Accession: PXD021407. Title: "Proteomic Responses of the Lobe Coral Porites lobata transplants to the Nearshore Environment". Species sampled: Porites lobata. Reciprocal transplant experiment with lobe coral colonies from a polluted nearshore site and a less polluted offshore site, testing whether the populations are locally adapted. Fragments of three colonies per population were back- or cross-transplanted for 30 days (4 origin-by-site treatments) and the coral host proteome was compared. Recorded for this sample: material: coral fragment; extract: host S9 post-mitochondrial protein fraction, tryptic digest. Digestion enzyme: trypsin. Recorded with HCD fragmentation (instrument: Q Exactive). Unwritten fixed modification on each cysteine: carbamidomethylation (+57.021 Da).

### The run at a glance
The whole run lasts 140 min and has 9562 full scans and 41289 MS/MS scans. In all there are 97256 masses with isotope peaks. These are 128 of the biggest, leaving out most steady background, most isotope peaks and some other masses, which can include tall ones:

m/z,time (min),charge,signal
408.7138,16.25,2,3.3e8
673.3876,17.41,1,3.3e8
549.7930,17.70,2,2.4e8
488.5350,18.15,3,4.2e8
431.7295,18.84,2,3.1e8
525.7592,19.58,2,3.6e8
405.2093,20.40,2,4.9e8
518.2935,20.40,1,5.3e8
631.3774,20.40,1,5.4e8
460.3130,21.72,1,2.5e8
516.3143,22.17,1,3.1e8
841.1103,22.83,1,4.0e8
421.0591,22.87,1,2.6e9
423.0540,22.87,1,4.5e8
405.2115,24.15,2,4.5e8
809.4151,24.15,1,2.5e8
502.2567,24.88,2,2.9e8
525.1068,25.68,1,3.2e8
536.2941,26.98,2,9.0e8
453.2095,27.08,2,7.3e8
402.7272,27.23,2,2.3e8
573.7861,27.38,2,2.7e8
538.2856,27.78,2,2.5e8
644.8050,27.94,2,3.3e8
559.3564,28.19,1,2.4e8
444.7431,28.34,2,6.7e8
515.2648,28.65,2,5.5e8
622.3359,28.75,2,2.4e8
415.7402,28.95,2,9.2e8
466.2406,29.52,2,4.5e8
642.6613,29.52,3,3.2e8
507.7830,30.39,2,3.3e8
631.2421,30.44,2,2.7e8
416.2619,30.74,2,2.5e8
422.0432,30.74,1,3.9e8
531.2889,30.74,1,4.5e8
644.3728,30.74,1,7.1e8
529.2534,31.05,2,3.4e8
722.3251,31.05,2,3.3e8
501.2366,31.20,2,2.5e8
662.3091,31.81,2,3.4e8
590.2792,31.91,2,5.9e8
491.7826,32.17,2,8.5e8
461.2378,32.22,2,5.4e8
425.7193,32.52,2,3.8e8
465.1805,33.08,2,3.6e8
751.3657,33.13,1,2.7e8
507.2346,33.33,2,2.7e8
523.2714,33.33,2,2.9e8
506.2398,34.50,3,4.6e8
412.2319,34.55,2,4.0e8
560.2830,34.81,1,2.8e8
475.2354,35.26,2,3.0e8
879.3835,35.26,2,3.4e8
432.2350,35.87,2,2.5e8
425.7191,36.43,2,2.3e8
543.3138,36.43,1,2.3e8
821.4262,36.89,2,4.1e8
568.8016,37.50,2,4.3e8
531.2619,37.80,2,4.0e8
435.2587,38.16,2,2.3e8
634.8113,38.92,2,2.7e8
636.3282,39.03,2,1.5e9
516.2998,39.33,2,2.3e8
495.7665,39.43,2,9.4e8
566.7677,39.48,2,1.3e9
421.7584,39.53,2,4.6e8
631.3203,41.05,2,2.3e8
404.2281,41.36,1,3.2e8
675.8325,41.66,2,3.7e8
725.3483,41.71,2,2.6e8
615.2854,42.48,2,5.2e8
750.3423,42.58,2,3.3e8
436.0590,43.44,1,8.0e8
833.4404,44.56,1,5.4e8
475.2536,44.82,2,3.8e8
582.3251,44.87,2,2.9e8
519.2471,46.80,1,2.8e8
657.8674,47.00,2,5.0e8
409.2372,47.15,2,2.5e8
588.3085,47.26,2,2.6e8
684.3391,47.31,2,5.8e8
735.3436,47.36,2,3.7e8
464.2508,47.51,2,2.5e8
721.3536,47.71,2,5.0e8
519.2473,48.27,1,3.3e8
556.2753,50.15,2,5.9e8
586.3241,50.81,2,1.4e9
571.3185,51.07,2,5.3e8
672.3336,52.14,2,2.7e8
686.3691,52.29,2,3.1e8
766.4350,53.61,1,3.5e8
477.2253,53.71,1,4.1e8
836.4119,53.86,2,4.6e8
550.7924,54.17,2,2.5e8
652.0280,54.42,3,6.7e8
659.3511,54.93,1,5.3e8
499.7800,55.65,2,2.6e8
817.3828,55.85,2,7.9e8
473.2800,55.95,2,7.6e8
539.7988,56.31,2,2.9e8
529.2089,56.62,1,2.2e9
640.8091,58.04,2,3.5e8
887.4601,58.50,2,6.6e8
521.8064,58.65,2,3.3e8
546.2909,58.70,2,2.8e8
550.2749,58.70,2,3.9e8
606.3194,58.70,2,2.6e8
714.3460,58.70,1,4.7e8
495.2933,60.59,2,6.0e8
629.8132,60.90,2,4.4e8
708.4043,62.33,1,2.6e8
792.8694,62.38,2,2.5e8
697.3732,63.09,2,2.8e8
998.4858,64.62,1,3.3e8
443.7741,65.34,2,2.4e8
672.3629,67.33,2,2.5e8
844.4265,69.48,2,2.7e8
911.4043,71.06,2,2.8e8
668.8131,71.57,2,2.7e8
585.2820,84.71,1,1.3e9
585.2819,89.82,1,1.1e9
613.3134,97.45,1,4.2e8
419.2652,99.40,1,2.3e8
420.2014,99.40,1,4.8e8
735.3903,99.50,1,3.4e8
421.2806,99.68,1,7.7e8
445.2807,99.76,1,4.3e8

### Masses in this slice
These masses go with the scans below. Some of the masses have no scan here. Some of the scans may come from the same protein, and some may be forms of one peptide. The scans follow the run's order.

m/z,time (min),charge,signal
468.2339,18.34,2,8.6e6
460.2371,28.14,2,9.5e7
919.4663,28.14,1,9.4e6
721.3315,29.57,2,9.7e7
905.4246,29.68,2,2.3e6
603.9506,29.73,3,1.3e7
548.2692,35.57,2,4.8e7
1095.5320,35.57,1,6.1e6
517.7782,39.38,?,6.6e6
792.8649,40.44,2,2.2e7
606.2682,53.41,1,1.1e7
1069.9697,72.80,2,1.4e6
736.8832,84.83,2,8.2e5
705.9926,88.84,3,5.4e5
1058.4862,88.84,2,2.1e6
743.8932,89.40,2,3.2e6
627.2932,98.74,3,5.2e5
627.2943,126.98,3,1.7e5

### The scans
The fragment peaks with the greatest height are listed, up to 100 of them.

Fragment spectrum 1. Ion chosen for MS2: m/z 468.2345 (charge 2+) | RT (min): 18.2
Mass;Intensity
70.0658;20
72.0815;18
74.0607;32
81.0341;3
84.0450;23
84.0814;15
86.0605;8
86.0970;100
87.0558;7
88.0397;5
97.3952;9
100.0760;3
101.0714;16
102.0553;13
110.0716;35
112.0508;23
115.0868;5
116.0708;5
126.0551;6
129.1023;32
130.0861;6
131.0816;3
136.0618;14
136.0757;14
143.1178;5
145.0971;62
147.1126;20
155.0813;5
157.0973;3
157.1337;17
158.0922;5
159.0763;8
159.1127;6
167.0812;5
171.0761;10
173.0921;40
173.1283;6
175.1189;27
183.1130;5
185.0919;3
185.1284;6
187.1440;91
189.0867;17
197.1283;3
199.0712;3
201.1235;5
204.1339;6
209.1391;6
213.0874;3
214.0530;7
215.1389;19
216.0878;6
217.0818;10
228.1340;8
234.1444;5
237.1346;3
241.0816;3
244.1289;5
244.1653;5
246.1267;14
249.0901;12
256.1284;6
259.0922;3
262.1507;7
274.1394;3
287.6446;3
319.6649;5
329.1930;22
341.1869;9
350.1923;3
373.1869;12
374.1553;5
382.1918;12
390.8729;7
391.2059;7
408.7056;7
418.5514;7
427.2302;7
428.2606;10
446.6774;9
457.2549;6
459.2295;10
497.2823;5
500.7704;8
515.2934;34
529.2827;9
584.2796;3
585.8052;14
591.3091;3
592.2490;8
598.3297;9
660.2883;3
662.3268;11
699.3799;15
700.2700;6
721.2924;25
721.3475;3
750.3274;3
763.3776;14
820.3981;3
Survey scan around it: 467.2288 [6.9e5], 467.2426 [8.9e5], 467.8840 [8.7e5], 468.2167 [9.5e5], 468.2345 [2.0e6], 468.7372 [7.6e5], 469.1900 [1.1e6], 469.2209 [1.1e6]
Putative peptide: TATM(+15.99)SVGPR [secure, 99%]
Protein: Catalase (PLOB_00046201, A0ABN8PNA4)
Ions assigned: y1+ = 175.1189; y3+ = 329.1930; y4+ = 428.2606; y5+ = 515.2934; y6+ = 662.3268; y7+ = 763.3776; y7++ = 382.1918; b2+ = 173.0921; b3+ = 274.1394; y1-NH3+ = 158.0922; y5-H2O+ = 497.2823; y6-CH4SO+ = 598.3297; y7-CH4SO+ = 699.3799; y7-CH4SO++ = 350.1923; y7-H2O++ = 373.1869; y8-H2O++ = 408.7056; b2-H2O+ = 155.0813; b3-H2O+ = 256.1284; a1+ = 74.0607; a2+ = 145.0971; precursor-H2O++ = 459.2295; int SVG = 244.1289; immonium P = 70.0658; immonium V = 72.0815

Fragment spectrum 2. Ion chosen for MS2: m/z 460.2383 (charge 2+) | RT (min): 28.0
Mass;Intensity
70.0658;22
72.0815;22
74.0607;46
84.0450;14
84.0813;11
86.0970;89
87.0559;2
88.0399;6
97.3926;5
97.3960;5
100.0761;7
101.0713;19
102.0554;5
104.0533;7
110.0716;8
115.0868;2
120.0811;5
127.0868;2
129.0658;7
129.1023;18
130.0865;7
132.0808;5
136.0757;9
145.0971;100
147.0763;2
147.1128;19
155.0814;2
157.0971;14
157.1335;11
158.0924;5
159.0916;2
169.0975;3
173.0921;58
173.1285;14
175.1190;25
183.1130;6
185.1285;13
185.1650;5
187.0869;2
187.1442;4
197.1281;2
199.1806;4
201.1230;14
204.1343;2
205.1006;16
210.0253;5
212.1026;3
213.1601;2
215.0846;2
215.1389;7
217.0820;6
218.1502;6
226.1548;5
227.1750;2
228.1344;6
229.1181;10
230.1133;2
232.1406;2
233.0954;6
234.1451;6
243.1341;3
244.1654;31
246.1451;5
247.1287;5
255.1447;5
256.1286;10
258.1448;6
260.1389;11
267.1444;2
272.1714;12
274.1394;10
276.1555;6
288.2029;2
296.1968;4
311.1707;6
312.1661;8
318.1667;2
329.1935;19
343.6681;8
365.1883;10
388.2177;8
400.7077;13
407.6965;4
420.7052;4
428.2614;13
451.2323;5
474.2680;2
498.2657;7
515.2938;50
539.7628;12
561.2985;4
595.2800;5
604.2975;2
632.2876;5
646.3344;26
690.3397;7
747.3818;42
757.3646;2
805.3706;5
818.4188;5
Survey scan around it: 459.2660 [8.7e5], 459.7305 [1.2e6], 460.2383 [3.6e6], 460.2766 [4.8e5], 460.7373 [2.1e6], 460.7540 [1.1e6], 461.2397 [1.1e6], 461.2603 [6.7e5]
Compared with scan 1, the neutral mass is about 15.99 Da lighter. The peaks in common include scan 1's b2+, b3+, y1+, y3+, y4+ and y5+. Shifted by that mass: scan 1's y6+ to 646.3344, y7+ to 747.3818.
Putative peptide: TATMSVGPR [secure, 99%]
Protein: Catalase (PLOB_00046201, A0ABN8PNA4)
Ions assigned: y1+ = 175.1190; y2+ = 272.1714; y3+ = 329.1935; y4+ = 428.2614; y5+ = 515.2938; y6+ = 646.3344; y7+ = 747.3818; y8+ = 818.4188; b2+ = 173.0921; b3+ = 274.1394; y1-NH3+ = 158.0924; y2-NH3+ = 255.1447; y3-NH3+ = 312.1661; y5-NH3+ = 498.2657; y7-H2O++ = 365.1883; y8-H2O++ = 400.7077; b2-H2O+ = 155.0814; b3-H2O+ = 256.1286; a1+ = 74.0607; a2+ = 145.0971; a3+ = 246.1451; precursor-H2O++ = 451.2323; int VG-CO = 129.1023; int VG = 157.0971; int TM-CO = 205.1006; int TM-H2O = 215.0846; int TM = 233.0954; immonium P = 70.0658; immonium V = 72.0815; immonium M = 104.0533

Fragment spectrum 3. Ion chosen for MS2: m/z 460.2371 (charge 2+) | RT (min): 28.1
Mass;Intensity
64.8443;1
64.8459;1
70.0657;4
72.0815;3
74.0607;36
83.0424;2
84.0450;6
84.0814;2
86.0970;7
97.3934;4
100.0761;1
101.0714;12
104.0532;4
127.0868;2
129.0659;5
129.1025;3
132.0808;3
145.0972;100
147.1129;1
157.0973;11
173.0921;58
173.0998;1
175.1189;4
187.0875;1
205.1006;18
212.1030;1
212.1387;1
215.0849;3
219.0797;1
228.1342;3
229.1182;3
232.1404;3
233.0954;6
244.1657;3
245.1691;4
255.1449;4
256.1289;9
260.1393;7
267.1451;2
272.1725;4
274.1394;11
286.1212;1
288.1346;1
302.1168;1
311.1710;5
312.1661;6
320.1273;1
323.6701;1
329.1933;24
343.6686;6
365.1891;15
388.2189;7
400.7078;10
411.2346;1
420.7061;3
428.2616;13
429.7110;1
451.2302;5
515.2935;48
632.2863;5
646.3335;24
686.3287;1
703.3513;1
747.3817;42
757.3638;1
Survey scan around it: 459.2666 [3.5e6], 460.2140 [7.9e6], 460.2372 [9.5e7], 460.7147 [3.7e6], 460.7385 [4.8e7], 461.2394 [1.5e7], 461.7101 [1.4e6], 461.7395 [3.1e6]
Same precursor as scan 2 and at about the same time. Recurring here: that scan's b3+, y1+, y2+, y3+, y4+, y5+, y6+ and y7+.
Putative peptide: TATMSVGPR [secure, 99%]
Protein: Catalase (PLOB_00046201, A0ABN8PNA4)
Ions assigned: y1+ = 175.1189; y2+ = 272.1725; y3+ = 329.1933; y4+ = 428.2616; y5+ = 515.2935; y6+ = 646.3335; y6++ = 323.6701; y7+ = 747.3817; b2+ = 173.0921; b3+ = 274.1394; y2-NH3+ = 255.1449; y3-NH3+ = 312.1661; y4-NH3+ = 411.2346; y7-H2O++ = 365.1891; y8-H2O++ = 400.7078; b3-H2O+ = 256.1289; a1+ = 74.0607; a2+ = 145.0972; precursor-H2O++ = 451.2302; int VG-CO = 129.1025; int VG = 157.0973; int TM-CO = 205.1006; int TM-H2O = 215.0849; int MS = 219.0797; int TM = 233.0954; int TMS-H2O = 302.1168; int TMS = 320.1273; immonium P = 70.0657; immonium V = 72.0815; immonium M = 104.0532

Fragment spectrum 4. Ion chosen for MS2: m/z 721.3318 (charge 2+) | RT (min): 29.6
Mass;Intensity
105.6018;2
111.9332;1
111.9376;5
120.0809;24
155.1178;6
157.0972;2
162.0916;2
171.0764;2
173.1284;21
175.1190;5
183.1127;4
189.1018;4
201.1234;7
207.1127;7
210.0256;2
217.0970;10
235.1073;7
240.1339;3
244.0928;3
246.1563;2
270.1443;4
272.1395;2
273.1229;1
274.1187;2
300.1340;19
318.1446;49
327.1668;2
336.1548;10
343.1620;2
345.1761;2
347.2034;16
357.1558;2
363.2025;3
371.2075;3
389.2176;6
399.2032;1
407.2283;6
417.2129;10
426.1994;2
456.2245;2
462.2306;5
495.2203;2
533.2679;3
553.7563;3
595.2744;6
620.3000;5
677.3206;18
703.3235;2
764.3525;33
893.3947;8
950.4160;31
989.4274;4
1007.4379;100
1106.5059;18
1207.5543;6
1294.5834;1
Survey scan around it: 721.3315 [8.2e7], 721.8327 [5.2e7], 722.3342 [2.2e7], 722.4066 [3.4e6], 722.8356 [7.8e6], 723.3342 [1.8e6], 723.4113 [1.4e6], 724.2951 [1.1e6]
Putative peptide: FSTVGGESGSADTAR [secure, 99%]
Protein: Catalase (PLOB_00046201, A0ABN8PNA4)
Ions assigned: y1+ = 175.1190; y2+ = 246.1563; y3+ = 347.2034; y4+ = 462.2306; y5+ = 533.2679; y6+ = 620.3000; y7+ = 677.3206; y8+ = 764.3525; y9+ = 893.3947; y10+ = 950.4160; y11+ = 1007.4379; y12+ = 1106.5059; y12++ = 553.7563; y13+ = 1207.5543; y14+ = 1294.5834; b2+ = 235.1073; b3+ = 336.1548; y11-H2O+ = 989.4274; y11-H2O++ = 495.2203; y13-H2O++ = 595.2744; b2-H2O+ = 217.0970; b3-H2O+ = 318.1446; b4-H2O+ = 417.2129; a2+ = 207.1127; int VG = 157.0972; int TV-CO = 173.1284; int TV-H2O = 183.1127; int TV = 201.1234; int GGE = 244.0928; int VGGE = 343.1620; int STVG = 345.1761; immonium F = 120.0809

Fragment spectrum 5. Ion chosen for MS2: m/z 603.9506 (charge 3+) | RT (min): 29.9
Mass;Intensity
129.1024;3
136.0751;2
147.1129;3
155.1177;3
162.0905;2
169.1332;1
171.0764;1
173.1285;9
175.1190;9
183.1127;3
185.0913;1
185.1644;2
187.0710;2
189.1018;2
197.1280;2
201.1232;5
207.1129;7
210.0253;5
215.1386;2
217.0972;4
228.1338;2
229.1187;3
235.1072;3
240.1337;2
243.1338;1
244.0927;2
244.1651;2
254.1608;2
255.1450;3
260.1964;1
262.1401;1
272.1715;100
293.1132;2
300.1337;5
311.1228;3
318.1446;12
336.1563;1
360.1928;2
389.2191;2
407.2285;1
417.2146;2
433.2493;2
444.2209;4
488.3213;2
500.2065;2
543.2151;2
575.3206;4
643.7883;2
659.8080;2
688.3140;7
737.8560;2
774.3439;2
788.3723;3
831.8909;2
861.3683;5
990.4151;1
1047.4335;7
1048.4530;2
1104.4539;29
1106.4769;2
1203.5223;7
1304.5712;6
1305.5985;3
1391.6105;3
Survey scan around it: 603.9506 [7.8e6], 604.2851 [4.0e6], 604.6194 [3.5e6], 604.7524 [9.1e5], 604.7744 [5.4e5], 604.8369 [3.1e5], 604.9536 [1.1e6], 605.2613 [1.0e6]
Compared with scan 4, this peptide measures about 368.18 Da heavier. Shared peaks include that scan's b2+, b3+ and y1+. Moved by the same mass, divided by the ion's charge: that scan's y12++ to 737.8560 (y15++ here).
Putative peptide: FSTVGGESGSADTARDPR [probable, 90%]
Protein: Catalase (PLOB_00046201, A0ABN8PNA4)
Ions assigned: y1+ = 175.1190; y2+ = 272.1715; y13++ = 659.8080; y14++ = 688.3140; y15++ = 737.8560; y16++ = 788.3723; y17++ = 831.8909; b2+ = 235.1072; b3+ = 336.1563; y2-H2O+ = 254.1608; y2-NH3+ = 255.1450; b2-H2O+ = 217.0972; b3-H2O+ = 318.1446; b4-H2O+ = 417.2146; a2+ = 207.1129; int TV-CO = 173.1285; int TV-H2O = 183.1127; int GE = 187.0710; int TV = 201.1232; int GGE = 244.0927; int DTAR = 444.2209

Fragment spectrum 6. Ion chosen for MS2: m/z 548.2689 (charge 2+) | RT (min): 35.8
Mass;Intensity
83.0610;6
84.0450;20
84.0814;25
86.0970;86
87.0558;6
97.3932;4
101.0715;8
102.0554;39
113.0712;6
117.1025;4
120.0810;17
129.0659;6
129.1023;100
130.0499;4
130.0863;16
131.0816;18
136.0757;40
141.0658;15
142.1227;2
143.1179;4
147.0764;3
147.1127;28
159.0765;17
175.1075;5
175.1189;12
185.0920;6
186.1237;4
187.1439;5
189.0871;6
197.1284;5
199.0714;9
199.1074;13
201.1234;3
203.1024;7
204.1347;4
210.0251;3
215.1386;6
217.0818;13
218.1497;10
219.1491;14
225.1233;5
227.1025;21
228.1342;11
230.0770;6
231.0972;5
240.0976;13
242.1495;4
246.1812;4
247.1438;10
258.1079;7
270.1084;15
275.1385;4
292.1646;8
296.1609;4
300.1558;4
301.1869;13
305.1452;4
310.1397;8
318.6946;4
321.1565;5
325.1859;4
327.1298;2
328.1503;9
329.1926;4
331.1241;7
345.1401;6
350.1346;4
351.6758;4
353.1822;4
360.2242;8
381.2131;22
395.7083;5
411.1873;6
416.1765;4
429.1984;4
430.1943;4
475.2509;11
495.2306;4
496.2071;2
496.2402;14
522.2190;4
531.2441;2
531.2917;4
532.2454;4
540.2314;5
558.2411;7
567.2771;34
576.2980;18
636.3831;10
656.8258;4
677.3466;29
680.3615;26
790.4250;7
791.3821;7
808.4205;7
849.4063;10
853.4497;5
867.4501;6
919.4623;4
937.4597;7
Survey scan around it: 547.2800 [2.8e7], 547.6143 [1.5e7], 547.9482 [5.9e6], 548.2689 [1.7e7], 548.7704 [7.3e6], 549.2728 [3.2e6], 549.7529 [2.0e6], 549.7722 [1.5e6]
Putative peptide: ASEQLADYAK [secure, 99%]
Protein: Catalase (PLOB_00046201, A0ABN8PNA4)
Ions assigned: y1+ = 147.1127; y2+ = 218.1497; y3+ = 381.2131; y4+ = 496.2402; y5+ = 567.2771; y6+ = 680.3615; y7+ = 808.4205; y8+ = 937.4597; b2+ = 159.0765; b4+ = 416.1765; y1-H2O+ = 129.1023; y1-NH3+ = 130.0863; y2-NH3+ = 201.1234; y5-H2O++ = 275.1385; y7-H2O++ = 395.7083; b2-H2O+ = 141.0658; b3-H2O+ = 270.1084; a2+ = 131.0816; int LAD = 300.1558; int SEQ-H2O = 327.1298; int SEQ = 345.1401; int ADY = 350.1346; immonium E-H2O = 84.0450; immonium K-NH3 = 84.0814; immonium L/I = 86.0970; immonium Q = 101.0715; immonium E = 102.0554; immonium Y = 136.0757

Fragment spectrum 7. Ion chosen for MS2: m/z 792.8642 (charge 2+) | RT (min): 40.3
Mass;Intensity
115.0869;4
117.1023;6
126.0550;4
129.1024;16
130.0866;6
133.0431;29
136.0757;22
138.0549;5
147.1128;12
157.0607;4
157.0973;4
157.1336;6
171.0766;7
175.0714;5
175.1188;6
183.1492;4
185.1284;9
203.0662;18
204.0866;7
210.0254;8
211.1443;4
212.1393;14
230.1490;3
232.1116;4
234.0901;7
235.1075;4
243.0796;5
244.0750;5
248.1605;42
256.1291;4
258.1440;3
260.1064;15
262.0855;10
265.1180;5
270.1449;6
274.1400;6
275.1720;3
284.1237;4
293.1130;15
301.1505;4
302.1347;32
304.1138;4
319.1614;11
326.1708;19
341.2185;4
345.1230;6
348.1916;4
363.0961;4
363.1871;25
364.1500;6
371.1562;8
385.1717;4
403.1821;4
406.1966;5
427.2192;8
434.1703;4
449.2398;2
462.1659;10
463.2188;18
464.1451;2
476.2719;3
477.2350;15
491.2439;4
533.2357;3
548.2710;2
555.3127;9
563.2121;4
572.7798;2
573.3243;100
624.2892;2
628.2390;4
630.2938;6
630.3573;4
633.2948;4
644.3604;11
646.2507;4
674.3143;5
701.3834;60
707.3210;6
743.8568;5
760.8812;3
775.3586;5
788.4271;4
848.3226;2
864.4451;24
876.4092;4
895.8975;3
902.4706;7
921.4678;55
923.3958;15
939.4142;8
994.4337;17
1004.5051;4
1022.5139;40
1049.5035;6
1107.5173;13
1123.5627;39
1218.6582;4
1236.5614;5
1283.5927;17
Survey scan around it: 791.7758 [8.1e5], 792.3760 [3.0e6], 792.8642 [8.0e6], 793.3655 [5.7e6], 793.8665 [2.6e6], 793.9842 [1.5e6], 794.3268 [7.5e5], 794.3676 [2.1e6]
Putative peptide: SDVCTTGYGAPIDTK [secure, 99%]
Protein: Catalase (PLOB_00046201, A0ABN8PNA4)
Ions assigned: y1+ = 147.1128; y2+ = 248.1605; y3+ = 363.1871; y4+ = 476.2719; y5+ = 573.3243; y6+ = 644.3604; y7+ = 701.3834; y8+ = 864.4451; y9+ = 921.4678; y10+ = 1022.5139; y11+ = 1123.5627; y12+ = 1283.5927; b2+ = 203.0662; b3+ = 302.1347; b4+ = 462.1659; b5+ = 563.2121; y1-H2O+ = 129.1024; y1-NH3+ = 130.0866; y2-H2O+ = 230.1490; y5-H2O+ = 555.3127; y10-H2O+ = 1004.5051; y12-H2O++ = 633.2948; b3-H2O+ = 284.1237; b6-H2O+ = 646.2507; a2+ = 175.0714; a3+ = 274.1400; a4+ = 434.1703; int PI-CO = 183.1492; int PI = 211.1443; int VC-CO = 232.1116; int CT-CO = 234.0901; int CT-H2O = 244.0750; int VC = 260.1064; int CT = 262.0855; int PID = 326.1708; int PIDT = 427.2192; immonium C(cam) = 133.0431; immonium Y = 136.0757

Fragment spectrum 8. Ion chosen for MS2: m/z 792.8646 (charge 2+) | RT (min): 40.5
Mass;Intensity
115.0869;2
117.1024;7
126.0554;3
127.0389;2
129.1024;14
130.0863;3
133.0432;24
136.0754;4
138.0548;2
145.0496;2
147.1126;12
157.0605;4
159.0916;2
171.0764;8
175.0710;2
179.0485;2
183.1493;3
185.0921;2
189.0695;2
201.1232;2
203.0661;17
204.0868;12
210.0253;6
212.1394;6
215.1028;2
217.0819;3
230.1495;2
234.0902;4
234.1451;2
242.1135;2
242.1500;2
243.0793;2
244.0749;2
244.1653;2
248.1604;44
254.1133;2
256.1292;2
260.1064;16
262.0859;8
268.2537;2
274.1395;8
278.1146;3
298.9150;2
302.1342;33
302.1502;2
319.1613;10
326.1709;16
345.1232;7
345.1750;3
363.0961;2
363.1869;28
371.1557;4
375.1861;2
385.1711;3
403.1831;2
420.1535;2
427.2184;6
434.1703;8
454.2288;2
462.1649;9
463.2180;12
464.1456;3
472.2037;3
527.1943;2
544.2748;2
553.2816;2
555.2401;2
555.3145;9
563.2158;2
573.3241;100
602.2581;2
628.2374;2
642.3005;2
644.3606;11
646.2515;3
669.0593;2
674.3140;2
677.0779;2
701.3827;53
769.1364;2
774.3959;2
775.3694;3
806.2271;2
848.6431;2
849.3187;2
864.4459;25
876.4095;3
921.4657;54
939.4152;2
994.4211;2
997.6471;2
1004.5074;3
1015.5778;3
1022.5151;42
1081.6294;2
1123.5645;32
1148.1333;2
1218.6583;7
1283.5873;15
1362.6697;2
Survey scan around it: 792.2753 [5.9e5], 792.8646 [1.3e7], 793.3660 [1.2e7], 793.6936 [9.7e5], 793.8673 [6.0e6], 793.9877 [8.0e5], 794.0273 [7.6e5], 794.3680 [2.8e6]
The same precursor as scan 7 and at about the same time. The peaks in common include scan 7's y5+, y6+, y7+, y8+, y9+, y10+, y11+ and y12+.
Putative peptide: SDVCTTGYGAPIDTK [secure, 99%]
Protein: Catalase (PLOB_00046201, A0ABN8PNA4)
Ions assigned: y1+ = 147.1126; y2+ = 248.1604; y3+ = 363.1869; y5+ = 573.3241; y6+ = 644.3606; y7+ = 701.3827; y8+ = 864.4459; y9+ = 921.4657; y10+ = 1022.5151; y11+ = 1123.5645; y12+ = 1283.5873; y12++ = 642.3005; b2+ = 203.0661; b3+ = 302.1342; b4+ = 462.1649; b5+ = 563.2158; y1-H2O+ = 129.1024; y1-NH3+ = 130.0863; y2-H2O+ = 230.1495; y3-H2O+ = 345.1750; y5-H2O+ = 555.3145; y10-H2O+ = 1004.5074; y11-H2O++ = 553.2816; b6-H2O+ = 646.2515; a2+ = 175.0710; a3+ = 274.1395; a4+ = 434.1703; int DV = 215.1028; int DT = 217.0819; int CT-CO = 234.0902; int CT-H2O = 244.0749; int VC = 260.1064; int CT = 262.0859; int GYG = 278.1146; int PID = 326.1709; int CTTG = 420.1535; int PIDT = 427.2184; immonium C(cam) = 133.0432; immonium Y = 136.0754

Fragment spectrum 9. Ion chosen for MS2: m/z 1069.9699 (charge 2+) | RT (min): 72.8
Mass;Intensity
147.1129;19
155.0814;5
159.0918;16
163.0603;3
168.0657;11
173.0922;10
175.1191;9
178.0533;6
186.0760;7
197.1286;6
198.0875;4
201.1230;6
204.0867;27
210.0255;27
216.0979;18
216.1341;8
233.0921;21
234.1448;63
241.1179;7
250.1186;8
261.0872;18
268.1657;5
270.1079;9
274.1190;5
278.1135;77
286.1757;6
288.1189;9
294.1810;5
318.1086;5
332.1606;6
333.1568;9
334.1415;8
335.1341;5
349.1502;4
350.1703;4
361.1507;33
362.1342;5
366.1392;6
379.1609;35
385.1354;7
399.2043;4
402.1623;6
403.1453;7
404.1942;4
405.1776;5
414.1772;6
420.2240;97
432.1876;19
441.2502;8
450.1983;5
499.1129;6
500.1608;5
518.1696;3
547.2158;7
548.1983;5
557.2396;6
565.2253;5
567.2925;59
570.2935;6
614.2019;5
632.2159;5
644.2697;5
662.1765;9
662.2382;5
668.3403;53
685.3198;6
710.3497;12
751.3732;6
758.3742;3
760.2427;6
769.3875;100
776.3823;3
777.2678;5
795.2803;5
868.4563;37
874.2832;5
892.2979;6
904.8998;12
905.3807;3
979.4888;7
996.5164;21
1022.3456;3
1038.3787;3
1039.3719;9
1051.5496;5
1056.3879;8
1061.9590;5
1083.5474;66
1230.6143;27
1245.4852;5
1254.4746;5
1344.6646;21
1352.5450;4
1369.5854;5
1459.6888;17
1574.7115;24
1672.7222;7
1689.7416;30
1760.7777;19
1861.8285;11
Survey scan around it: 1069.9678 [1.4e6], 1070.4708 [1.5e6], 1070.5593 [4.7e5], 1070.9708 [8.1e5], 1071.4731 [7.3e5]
Putative peptide: YNTADDDNFSQVTTFWSK [secure, 99%]
Protein: a variant or close relative of Catalase (PLOB_00046201, A0ABN8PNA4)
Ions assigned: y1+ = 147.1129; y2+ = 234.1448; y3+ = 420.2240; y4+ = 567.2925; y5+ = 668.3403; y6+ = 769.3875; y7+ = 868.4563; y8+ = 996.5164; y9+ = 1083.5474; y10+ = 1230.6143; y11+ = 1344.6646; y12+ = 1459.6888; y13+ = 1574.7115; y14+ = 1689.7416; y15+ = 1760.7777; y16+ = 1861.8285; b2+ = 278.1135; b3+ = 379.1609; b4+ = 450.1983; b5+ = 565.2253; b7+ = 795.2803; b9+ = 1056.3879; y2-H2O+ = 216.1341; y6-H2O+ = 751.3732; y8-NH3+ = 979.4888; y14-NH3+ = 1672.7222; b2-NH3+ = 261.0872; b3-H2O+ = 361.1507; b3-NH3+ = 362.1342; b4-H2O+ = 432.1876; b5-H2O+ = 547.2158; b5-NH3+ = 548.1983; b6-H2O+ = 662.2382; b7-H2O+ = 777.2678; b8-NH3+ = 892.2979; b9-H2O+ = 1038.3787; b9-NH3+ = 1039.3719; b12-H2O+ = 1352.5450; a2+ = 250.1186; int TA-H2O = 155.0814; int TA = 173.0922; int NT-H2O = 198.0875; int VT = 201.1230; int NT = 216.0979; int TAD-H2O = 270.1079; int WS = 274.1190; int TAD = 288.1189; int TTF-H2O = 332.1606; int NFS = 349.1502; int TTF = 350.1703; int NTAD = 402.1623; int TADD = 403.1453; immonium W = 159.0918

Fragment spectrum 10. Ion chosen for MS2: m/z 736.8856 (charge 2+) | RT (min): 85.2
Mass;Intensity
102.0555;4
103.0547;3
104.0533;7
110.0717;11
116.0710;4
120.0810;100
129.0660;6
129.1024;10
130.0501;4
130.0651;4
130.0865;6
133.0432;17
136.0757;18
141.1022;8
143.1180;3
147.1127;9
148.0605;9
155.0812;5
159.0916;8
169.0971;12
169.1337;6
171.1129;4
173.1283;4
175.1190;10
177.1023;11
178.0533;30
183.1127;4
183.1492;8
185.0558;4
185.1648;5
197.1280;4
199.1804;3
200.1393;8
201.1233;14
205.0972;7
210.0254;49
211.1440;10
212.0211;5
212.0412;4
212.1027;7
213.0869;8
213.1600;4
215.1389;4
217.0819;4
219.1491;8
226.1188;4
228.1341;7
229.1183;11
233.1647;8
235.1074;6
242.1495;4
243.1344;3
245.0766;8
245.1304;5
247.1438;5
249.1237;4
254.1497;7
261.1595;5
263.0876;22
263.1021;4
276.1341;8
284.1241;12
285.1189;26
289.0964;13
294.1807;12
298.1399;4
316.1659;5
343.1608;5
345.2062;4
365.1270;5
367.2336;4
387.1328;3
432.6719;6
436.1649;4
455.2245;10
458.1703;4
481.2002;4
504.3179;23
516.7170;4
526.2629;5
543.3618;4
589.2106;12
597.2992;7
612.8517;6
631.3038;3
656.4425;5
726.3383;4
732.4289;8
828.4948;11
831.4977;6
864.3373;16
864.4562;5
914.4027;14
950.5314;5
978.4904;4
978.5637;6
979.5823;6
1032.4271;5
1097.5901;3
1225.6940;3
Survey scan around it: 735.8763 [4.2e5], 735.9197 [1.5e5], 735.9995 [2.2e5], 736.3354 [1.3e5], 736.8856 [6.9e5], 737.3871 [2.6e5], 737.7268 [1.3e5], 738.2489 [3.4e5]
Putative peptide: GPVLLQDVQFLDE [favoured, 80%]
Protein: a variant or close relative of Catalase (PLOB_00046201, A0ABN8PNA4), if the peptide is right
Ions assigned: y1+ = 148.0605; y2+ = 263.0876; b2+ = 155.0812; b3+ = 254.1497; b4+ = 367.2336; b9+ = 950.5314; b10+ = 1097.5901; y1-H2O+ = 130.0501; y2-H2O+ = 245.0766; immonium E = 102.0555; immonium F = 120.0810

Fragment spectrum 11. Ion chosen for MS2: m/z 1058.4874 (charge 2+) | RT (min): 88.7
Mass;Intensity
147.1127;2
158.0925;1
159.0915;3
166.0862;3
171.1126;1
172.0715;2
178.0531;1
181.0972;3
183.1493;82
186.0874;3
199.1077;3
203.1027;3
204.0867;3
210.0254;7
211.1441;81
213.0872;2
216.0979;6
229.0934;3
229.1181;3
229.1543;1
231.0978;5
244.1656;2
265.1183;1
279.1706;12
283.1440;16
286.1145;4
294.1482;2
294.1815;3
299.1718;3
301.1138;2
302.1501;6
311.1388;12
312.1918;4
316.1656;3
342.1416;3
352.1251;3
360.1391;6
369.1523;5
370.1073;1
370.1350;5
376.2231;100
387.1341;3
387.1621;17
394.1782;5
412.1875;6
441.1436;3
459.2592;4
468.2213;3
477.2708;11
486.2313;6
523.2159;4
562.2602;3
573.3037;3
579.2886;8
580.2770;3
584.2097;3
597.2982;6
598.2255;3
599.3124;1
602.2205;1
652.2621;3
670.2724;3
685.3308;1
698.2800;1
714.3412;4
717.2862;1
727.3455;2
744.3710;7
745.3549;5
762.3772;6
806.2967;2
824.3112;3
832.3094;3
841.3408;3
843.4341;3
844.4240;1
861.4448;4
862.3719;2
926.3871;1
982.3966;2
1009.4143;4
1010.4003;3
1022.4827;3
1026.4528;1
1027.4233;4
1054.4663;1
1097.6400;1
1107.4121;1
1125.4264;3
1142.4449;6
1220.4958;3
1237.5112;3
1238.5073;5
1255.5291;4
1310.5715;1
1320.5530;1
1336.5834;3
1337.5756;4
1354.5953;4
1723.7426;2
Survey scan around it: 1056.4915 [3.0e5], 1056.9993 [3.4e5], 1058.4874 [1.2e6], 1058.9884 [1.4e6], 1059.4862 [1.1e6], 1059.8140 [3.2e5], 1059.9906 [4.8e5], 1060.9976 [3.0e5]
Putative peptide: FYTEEGNWDLVGNNTPIF [secure, 99%]
Protein: Catalase (PLOB_00046201, A0ABN8PNA4)
Ions assigned: y1+ = 166.0862; y2+ = 279.1706; y3+ = 376.2231; y4+ = 477.2708; y7+ = 762.3772; y8+ = 861.4448; b2+ = 311.1388; b3+ = 412.1875; b5+ = 670.2724; b7+ = 841.3408; b8+ = 1027.4233; b9+ = 1142.4449; b10+ = 1255.5291; b11+ = 1354.5953; y4-H2O+ = 459.2592; y5-H2O+ = 573.3037; y7-H2O+ = 744.3710; y7-NH3+ = 745.3549; y8-H2O+ = 843.4341; y8-NH3+ = 844.4240; b3-H2O+ = 394.1782; b4-H2O+ = 523.2159; b5-H2O+ = 652.2621; b7-NH3+ = 824.3112; b8-H2O+ = 1009.4143; b9-NH3+ = 1125.4264; b10-H2O+ = 1237.5112; b10-NH3+ = 1238.5073; b11-H2O+ = 1336.5834; b11-NH3+ = 1337.5756; a2+ = 283.1440; int TP-CO = 171.1126; int GN = 172.0715; int TP-H2O = 181.0972; int PI-CO = 183.1493; int TP = 199.1077; int TE-CO = 203.1027; int PI = 211.1441; int TE-H2O = 213.0872; int NT = 216.0979; int NN = 229.0934; int DL = 229.1181; int TE = 231.0978; int YT = 265.1183; int GNN = 286.1145; int TPI-H2O = 294.1815; int EGN = 301.1138; int TPI = 312.1918; int TEE = 360.1391; int GNNT = 387.1621; immonium W = 159.0915

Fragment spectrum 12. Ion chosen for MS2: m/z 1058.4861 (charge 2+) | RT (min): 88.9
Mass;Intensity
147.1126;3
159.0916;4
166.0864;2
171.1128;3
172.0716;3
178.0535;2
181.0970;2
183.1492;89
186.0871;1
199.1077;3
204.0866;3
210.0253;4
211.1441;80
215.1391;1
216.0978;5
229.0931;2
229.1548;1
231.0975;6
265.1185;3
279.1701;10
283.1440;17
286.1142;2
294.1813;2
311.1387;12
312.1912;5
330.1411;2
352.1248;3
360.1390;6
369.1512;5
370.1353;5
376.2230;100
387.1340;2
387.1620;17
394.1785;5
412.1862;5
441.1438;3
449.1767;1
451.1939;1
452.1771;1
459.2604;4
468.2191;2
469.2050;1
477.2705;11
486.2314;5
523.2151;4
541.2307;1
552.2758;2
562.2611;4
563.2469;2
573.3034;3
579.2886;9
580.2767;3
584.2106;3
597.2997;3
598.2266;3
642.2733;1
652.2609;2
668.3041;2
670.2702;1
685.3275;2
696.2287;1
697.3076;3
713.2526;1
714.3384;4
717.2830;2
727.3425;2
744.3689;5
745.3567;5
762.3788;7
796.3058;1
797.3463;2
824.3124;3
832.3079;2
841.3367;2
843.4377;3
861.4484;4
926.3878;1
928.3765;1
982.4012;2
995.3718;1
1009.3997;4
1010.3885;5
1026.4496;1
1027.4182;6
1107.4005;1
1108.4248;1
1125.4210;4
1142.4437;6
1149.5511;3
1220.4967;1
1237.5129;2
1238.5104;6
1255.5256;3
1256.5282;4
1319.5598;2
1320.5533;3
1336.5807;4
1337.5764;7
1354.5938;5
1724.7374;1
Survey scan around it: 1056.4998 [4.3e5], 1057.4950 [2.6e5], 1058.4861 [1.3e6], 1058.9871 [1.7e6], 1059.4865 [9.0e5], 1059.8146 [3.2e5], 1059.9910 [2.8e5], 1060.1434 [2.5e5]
The same precursor as scan 11 and at about the same time. The peaks in common include that scan's b10+, b11+, y1+, y2+, y3+, y4+, y7+ and y8+.
Putative peptide: FYTEEGNWDLVGNNTPIF [secure, 99%]
Protein: Catalase (PLOB_00046201, A0ABN8PNA4)
Ions assigned: y1+ = 166.0864; y2+ = 279.1701; y3+ = 376.2230; y4+ = 477.2705; y7+ = 762.3788; y8+ = 861.4484; b2+ = 311.1387; b3+ = 412.1862; b4+ = 541.2307; b5+ = 670.2702; b7+ = 841.3367; b8+ = 1027.4182; b9+ = 1142.4437; b10+ = 1255.5256; b11+ = 1354.5938; y4-H2O+ = 459.2604; y5-H2O+ = 573.3034; y7-H2O+ = 744.3689; y7-NH3+ = 745.3567; y8-H2O+ = 843.4377; b3-H2O+ = 394.1785; b4-H2O+ = 523.2151; b5-H2O+ = 652.2609; b7-NH3+ = 824.3124; b8-H2O+ = 1009.3997; b8-NH3+ = 1010.3885; b9-NH3+ = 1125.4210; b10-H2O+ = 1237.5129; b10-NH3+ = 1238.5104; b11-H2O+ = 1336.5807; b11-NH3+ = 1337.5764; a2+ = 283.1440; a5+ = 642.2733; int TP-CO = 171.1128; int GN = 172.0716; int TP-H2O = 181.0970; int PI-CO = 183.1492; int TP = 199.1077; int PI = 211.1441; int NT = 216.0978; int NN = 229.0931; int TE = 231.0975; int YT = 265.1185; int GNN = 286.1142; int TPI-H2O = 294.1813; int TPI = 312.1912; int NNT = 330.1411; int TEE = 360.1390; int GNNT = 387.1620; immonium W = 159.0916; b10+ 13C = 1256.5282

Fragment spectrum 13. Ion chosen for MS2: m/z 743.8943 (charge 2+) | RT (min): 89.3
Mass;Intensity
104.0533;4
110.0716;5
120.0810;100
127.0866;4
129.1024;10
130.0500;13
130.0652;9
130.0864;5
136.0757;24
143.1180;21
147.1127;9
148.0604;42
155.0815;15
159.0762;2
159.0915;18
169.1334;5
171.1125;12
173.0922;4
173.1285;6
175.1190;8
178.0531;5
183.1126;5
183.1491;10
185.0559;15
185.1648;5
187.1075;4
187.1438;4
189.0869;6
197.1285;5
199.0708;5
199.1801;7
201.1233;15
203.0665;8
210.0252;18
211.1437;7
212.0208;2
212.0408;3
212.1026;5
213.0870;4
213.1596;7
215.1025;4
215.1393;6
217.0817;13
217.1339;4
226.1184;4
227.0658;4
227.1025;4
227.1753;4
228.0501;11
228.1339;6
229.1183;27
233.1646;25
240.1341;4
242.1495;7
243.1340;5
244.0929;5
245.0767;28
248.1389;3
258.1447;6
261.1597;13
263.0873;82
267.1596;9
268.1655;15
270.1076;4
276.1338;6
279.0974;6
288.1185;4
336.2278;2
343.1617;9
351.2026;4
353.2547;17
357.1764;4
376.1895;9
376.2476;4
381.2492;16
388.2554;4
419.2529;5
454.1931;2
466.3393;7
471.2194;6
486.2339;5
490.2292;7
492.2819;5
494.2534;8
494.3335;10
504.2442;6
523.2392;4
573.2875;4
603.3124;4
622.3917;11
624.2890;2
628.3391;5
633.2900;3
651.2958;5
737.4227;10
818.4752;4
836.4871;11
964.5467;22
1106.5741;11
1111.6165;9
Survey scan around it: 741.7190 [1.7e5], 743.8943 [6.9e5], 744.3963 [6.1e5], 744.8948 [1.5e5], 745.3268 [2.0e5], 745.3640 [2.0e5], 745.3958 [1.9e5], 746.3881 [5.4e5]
Putative peptide: GPLLLQDVQFLDE [secure, 99%]
Protein: Catalase (PLOB_00046201, A0ABN8PNA4)
Ions assigned: y1+ = 148.0604; y2+ = 263.0873; y4+ = 523.2392; y5+ = 651.2958; b2+ = 155.0815; b3+ = 268.1655; b4+ = 381.2492; b5+ = 494.3335; b6+ = 622.3917; b7+ = 737.4227; b8+ = 836.4871; b9+ = 964.5467; b10+ = 1111.6165; y1-H2O+ = 130.0500; y2-H2O+ = 245.0767; y5-H2O+ = 633.2900; b8-H2O+ = 818.4752; a2+ = 127.0866; a4+ = 353.2547; a5+ = 466.3393; int PL-CO = 183.1491; int DV-CO = 187.1075; int LL-CO = 199.1801; int LD-CO = 201.1233; int PL = 211.1437; int DV = 215.1025; int LL = 227.1753; int VQ = 228.1339; int LD = 229.1183; int FL-CO = 233.1646; int LQ = 242.1495; int QD = 244.0929; int QF-CO = 248.1389; int FL = 261.1597; int QF = 276.1338; int QDV = 343.1617; int LQD = 357.1764; int FLD = 376.1895; int QDVQ = 471.2194; int DVQF = 490.2292; int QFLD = 504.2442; immonium F = 120.0810

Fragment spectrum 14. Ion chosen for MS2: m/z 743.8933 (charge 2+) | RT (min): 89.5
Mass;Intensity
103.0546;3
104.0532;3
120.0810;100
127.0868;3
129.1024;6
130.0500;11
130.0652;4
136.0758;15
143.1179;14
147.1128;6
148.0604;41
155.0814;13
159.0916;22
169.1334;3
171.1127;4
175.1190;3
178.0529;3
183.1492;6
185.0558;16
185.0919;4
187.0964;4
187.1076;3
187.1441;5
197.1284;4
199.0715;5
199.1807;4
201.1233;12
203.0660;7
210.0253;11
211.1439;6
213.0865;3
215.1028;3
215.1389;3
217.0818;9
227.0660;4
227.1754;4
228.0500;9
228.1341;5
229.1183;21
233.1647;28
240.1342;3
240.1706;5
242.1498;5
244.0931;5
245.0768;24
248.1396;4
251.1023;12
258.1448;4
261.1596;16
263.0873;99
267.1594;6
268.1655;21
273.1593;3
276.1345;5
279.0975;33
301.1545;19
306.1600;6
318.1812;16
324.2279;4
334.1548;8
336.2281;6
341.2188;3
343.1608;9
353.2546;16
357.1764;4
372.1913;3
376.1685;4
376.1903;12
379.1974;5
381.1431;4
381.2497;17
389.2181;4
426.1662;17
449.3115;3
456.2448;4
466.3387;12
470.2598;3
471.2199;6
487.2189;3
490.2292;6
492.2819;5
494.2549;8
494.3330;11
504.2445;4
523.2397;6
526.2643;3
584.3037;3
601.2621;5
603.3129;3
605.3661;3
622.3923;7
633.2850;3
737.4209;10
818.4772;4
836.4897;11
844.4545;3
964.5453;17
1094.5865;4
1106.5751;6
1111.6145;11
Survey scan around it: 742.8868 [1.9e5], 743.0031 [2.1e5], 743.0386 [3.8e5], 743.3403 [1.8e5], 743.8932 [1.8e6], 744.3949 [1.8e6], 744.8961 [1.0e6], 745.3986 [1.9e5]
The same precursor as scan 13 and at about the same time. Recurring here: scan 13's b6+, b7+, b8+, b9+, b10+, y1+, y2+ and y4+.
Putative peptide: GPLLLQDVQFLDE [secure, 99%]
Protein: Catalase (PLOB_00046201, A0ABN8PNA4)
Ions assigned: y1+ = 148.0604; y2+ = 263.0873; y3+ = 376.1685; y4+ = 523.2397; b2+ = 155.0814; b3+ = 268.1655; b4+ = 381.2497; b5+ = 494.3330; b6+ = 622.3923; b7+ = 737.4209; b8+ = 836.4897; b9+ = 964.5453; b10+ = 1111.6145; y1-H2O+ = 130.0500; y2-H2O+ = 245.0768; y5-H2O+ = 633.2850; b6-NH3+ = 605.3661; b8-H2O+ = 818.4772; b10-NH3+ = 1094.5865; a2+ = 127.0868; a3+ = 240.1706; a4+ = 353.2546; a5+ = 466.3387; int PL-CO = 183.1492; int DV-CO = 187.1076; int LL-CO = 199.1807; int LD-CO = 201.1233; int PL = 211.1439; int DV = 215.1028; int LL = 227.1754; int VQ = 228.1341; int LD = 229.1183; int FL-CO = 233.1647; int LQ = 242.1498; int QD = 244.0931; int QF-CO = 248.1396; int FL = 261.1596; int QF = 276.1345; int PLL = 324.2279; int QDV = 343.1608; int LQD = 357.1764; int QFL = 389.2181; int LQDV = 456.2448; int LLQD = 470.2598; int QDVQ = 471.2199; int DVQF = 490.2292; int QFLD = 504.2445; immonium F = 120.0810

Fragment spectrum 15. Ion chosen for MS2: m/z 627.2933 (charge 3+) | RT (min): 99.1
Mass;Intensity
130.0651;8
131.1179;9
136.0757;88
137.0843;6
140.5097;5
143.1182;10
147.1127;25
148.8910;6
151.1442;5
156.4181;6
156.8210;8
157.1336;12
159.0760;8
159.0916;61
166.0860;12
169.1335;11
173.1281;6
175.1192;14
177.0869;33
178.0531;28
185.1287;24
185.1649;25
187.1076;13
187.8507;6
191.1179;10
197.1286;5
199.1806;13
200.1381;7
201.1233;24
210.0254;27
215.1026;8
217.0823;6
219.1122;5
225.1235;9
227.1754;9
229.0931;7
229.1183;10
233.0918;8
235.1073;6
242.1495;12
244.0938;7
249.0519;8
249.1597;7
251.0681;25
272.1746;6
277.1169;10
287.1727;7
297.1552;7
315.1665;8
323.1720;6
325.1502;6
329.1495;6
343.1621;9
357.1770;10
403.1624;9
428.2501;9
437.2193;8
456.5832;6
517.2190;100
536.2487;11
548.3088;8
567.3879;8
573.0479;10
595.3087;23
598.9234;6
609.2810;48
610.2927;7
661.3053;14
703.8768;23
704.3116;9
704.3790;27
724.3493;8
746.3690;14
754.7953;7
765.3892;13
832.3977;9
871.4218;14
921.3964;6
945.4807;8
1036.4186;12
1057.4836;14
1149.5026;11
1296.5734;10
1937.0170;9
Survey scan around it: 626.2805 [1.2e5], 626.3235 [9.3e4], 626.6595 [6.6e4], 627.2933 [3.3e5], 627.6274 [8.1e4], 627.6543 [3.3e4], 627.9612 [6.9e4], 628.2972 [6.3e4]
Putative peptide: LQDVQFLDEMSHFDR [probable, 90%]
Protein: Catalase (PLOB_00046201, A0ABN8PNA4)
Ions assigned: y1+ = 175.1192; y3+ = 437.2193; y3++ = 219.1122; y5+ = 661.3053; y7+ = 921.3964; y8+ = 1036.4186; y9+ = 1149.5026; y10+ = 1296.5734; b2+ = 242.1495; b3+ = 357.1770; y11-NH3++ = 704.3116; b2-NH3+ = 225.1235

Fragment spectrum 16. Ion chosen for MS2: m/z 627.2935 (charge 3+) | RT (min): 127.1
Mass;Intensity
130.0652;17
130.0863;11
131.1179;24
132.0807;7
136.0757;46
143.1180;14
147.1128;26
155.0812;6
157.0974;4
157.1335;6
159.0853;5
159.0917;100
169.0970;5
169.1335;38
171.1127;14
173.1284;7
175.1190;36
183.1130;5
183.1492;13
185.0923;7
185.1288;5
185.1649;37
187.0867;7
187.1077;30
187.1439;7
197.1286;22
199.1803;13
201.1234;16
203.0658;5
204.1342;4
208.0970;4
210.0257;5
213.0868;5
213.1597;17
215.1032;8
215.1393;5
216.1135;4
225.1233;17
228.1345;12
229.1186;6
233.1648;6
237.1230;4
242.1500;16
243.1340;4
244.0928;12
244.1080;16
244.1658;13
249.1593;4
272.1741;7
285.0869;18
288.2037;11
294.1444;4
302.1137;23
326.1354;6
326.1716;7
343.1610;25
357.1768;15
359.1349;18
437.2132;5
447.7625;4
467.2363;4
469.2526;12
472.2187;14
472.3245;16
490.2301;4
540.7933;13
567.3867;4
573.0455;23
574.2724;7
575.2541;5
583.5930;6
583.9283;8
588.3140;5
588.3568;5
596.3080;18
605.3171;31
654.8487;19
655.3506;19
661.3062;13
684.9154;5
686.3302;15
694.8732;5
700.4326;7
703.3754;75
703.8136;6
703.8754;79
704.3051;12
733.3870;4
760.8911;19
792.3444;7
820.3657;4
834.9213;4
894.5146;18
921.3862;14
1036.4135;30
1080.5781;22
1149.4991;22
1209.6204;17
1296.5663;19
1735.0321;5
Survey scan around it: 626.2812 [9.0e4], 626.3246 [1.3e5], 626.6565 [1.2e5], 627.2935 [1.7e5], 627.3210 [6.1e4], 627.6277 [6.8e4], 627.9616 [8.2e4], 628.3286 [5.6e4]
The same precursor as scan 15, but 28 min later. Recurring here: scan 15's b3+, y1+, y3+, y5+, y7+, y8+, y9+ and y10+.
Putative peptide: LQDVQFLDEMSHFDR [secure, 99%]
Protein: Catalase (PLOB_00046201, A0ABN8PNA4)
Ions assigned: y1+ = 175.1190; y3+ = 437.2132; y4+ = 574.2724; y5+ = 661.3062; y6+ = 792.3444; y7+ = 921.3862; y8+ = 1036.4135; y9+ = 1149.4991; y9++ = 575.2541; y10+ = 1296.5663; b2+ = 242.1500; b3+ = 357.1768; y11-H2O++ = 703.8136; y11-NH3++ = 704.3051; b2-NH3+ = 225.1233

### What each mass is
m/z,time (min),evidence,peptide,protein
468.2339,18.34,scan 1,TATM(+15.99)SVGPR,Catalase (A0ABN8PNA4)
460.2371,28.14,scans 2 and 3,TATMSVGPR,Catalase (A0ABN8PNA4)
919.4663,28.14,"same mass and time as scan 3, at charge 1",TATMSVGPR,Catalase (A0ABN8PNA4)
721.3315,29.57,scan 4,FSTVGGESGSADTAR,Catalase (A0ABN8PNA4)
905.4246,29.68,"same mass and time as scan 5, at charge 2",FSTVGGESGSADTARDPR,Catalase (A0ABN8PNA4)
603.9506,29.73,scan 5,FSTVGGESGSADTARDPR,Catalase (A0ABN8PNA4)
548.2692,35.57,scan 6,ASEQLADYAK,Catalase (A0ABN8PNA4)
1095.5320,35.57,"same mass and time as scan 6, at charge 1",ASEQLADYAK,Catalase (A0ABN8PNA4)
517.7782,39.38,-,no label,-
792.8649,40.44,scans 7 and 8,SDVCTTGYGAPIDTK,Catalase (A0ABN8PNA4)
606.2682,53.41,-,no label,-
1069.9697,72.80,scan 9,YNTADDDNFSQVTTFWSK,a variant or close relative of Catalase (A0ABN8PNA4)
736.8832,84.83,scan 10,GPVLLQDVQFLDE (uncertain),"a variant or close relative of Catalase (A0ABN8PNA4), if the peptide is right"
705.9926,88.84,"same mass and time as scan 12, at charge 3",FYTEEGNWDLVGNNTPIF,Catalase (A0ABN8PNA4)
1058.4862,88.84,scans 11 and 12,FYTEEGNWDLVGNNTPIF,Catalase (A0ABN8PNA4)
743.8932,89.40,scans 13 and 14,GPLLLQDVQFLDE,Catalase (A0ABN8PNA4)
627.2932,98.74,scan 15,LQDVQFLDEMSHFDR,Catalase (A0ABN8PNA4)
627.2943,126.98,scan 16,LQDVQFLDEMSHFDR,Catalase (A0ABN8PNA4)

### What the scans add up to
- Scans 1, 2, 3, 4, 5, 6, 7, 8, 9, 11, 12, 13, 14, 15 and 16: 9 peptides of Catalase (PLOB_00046201, A0ABN8PNA4) or of its close relatives. Scan 10 may belong here too.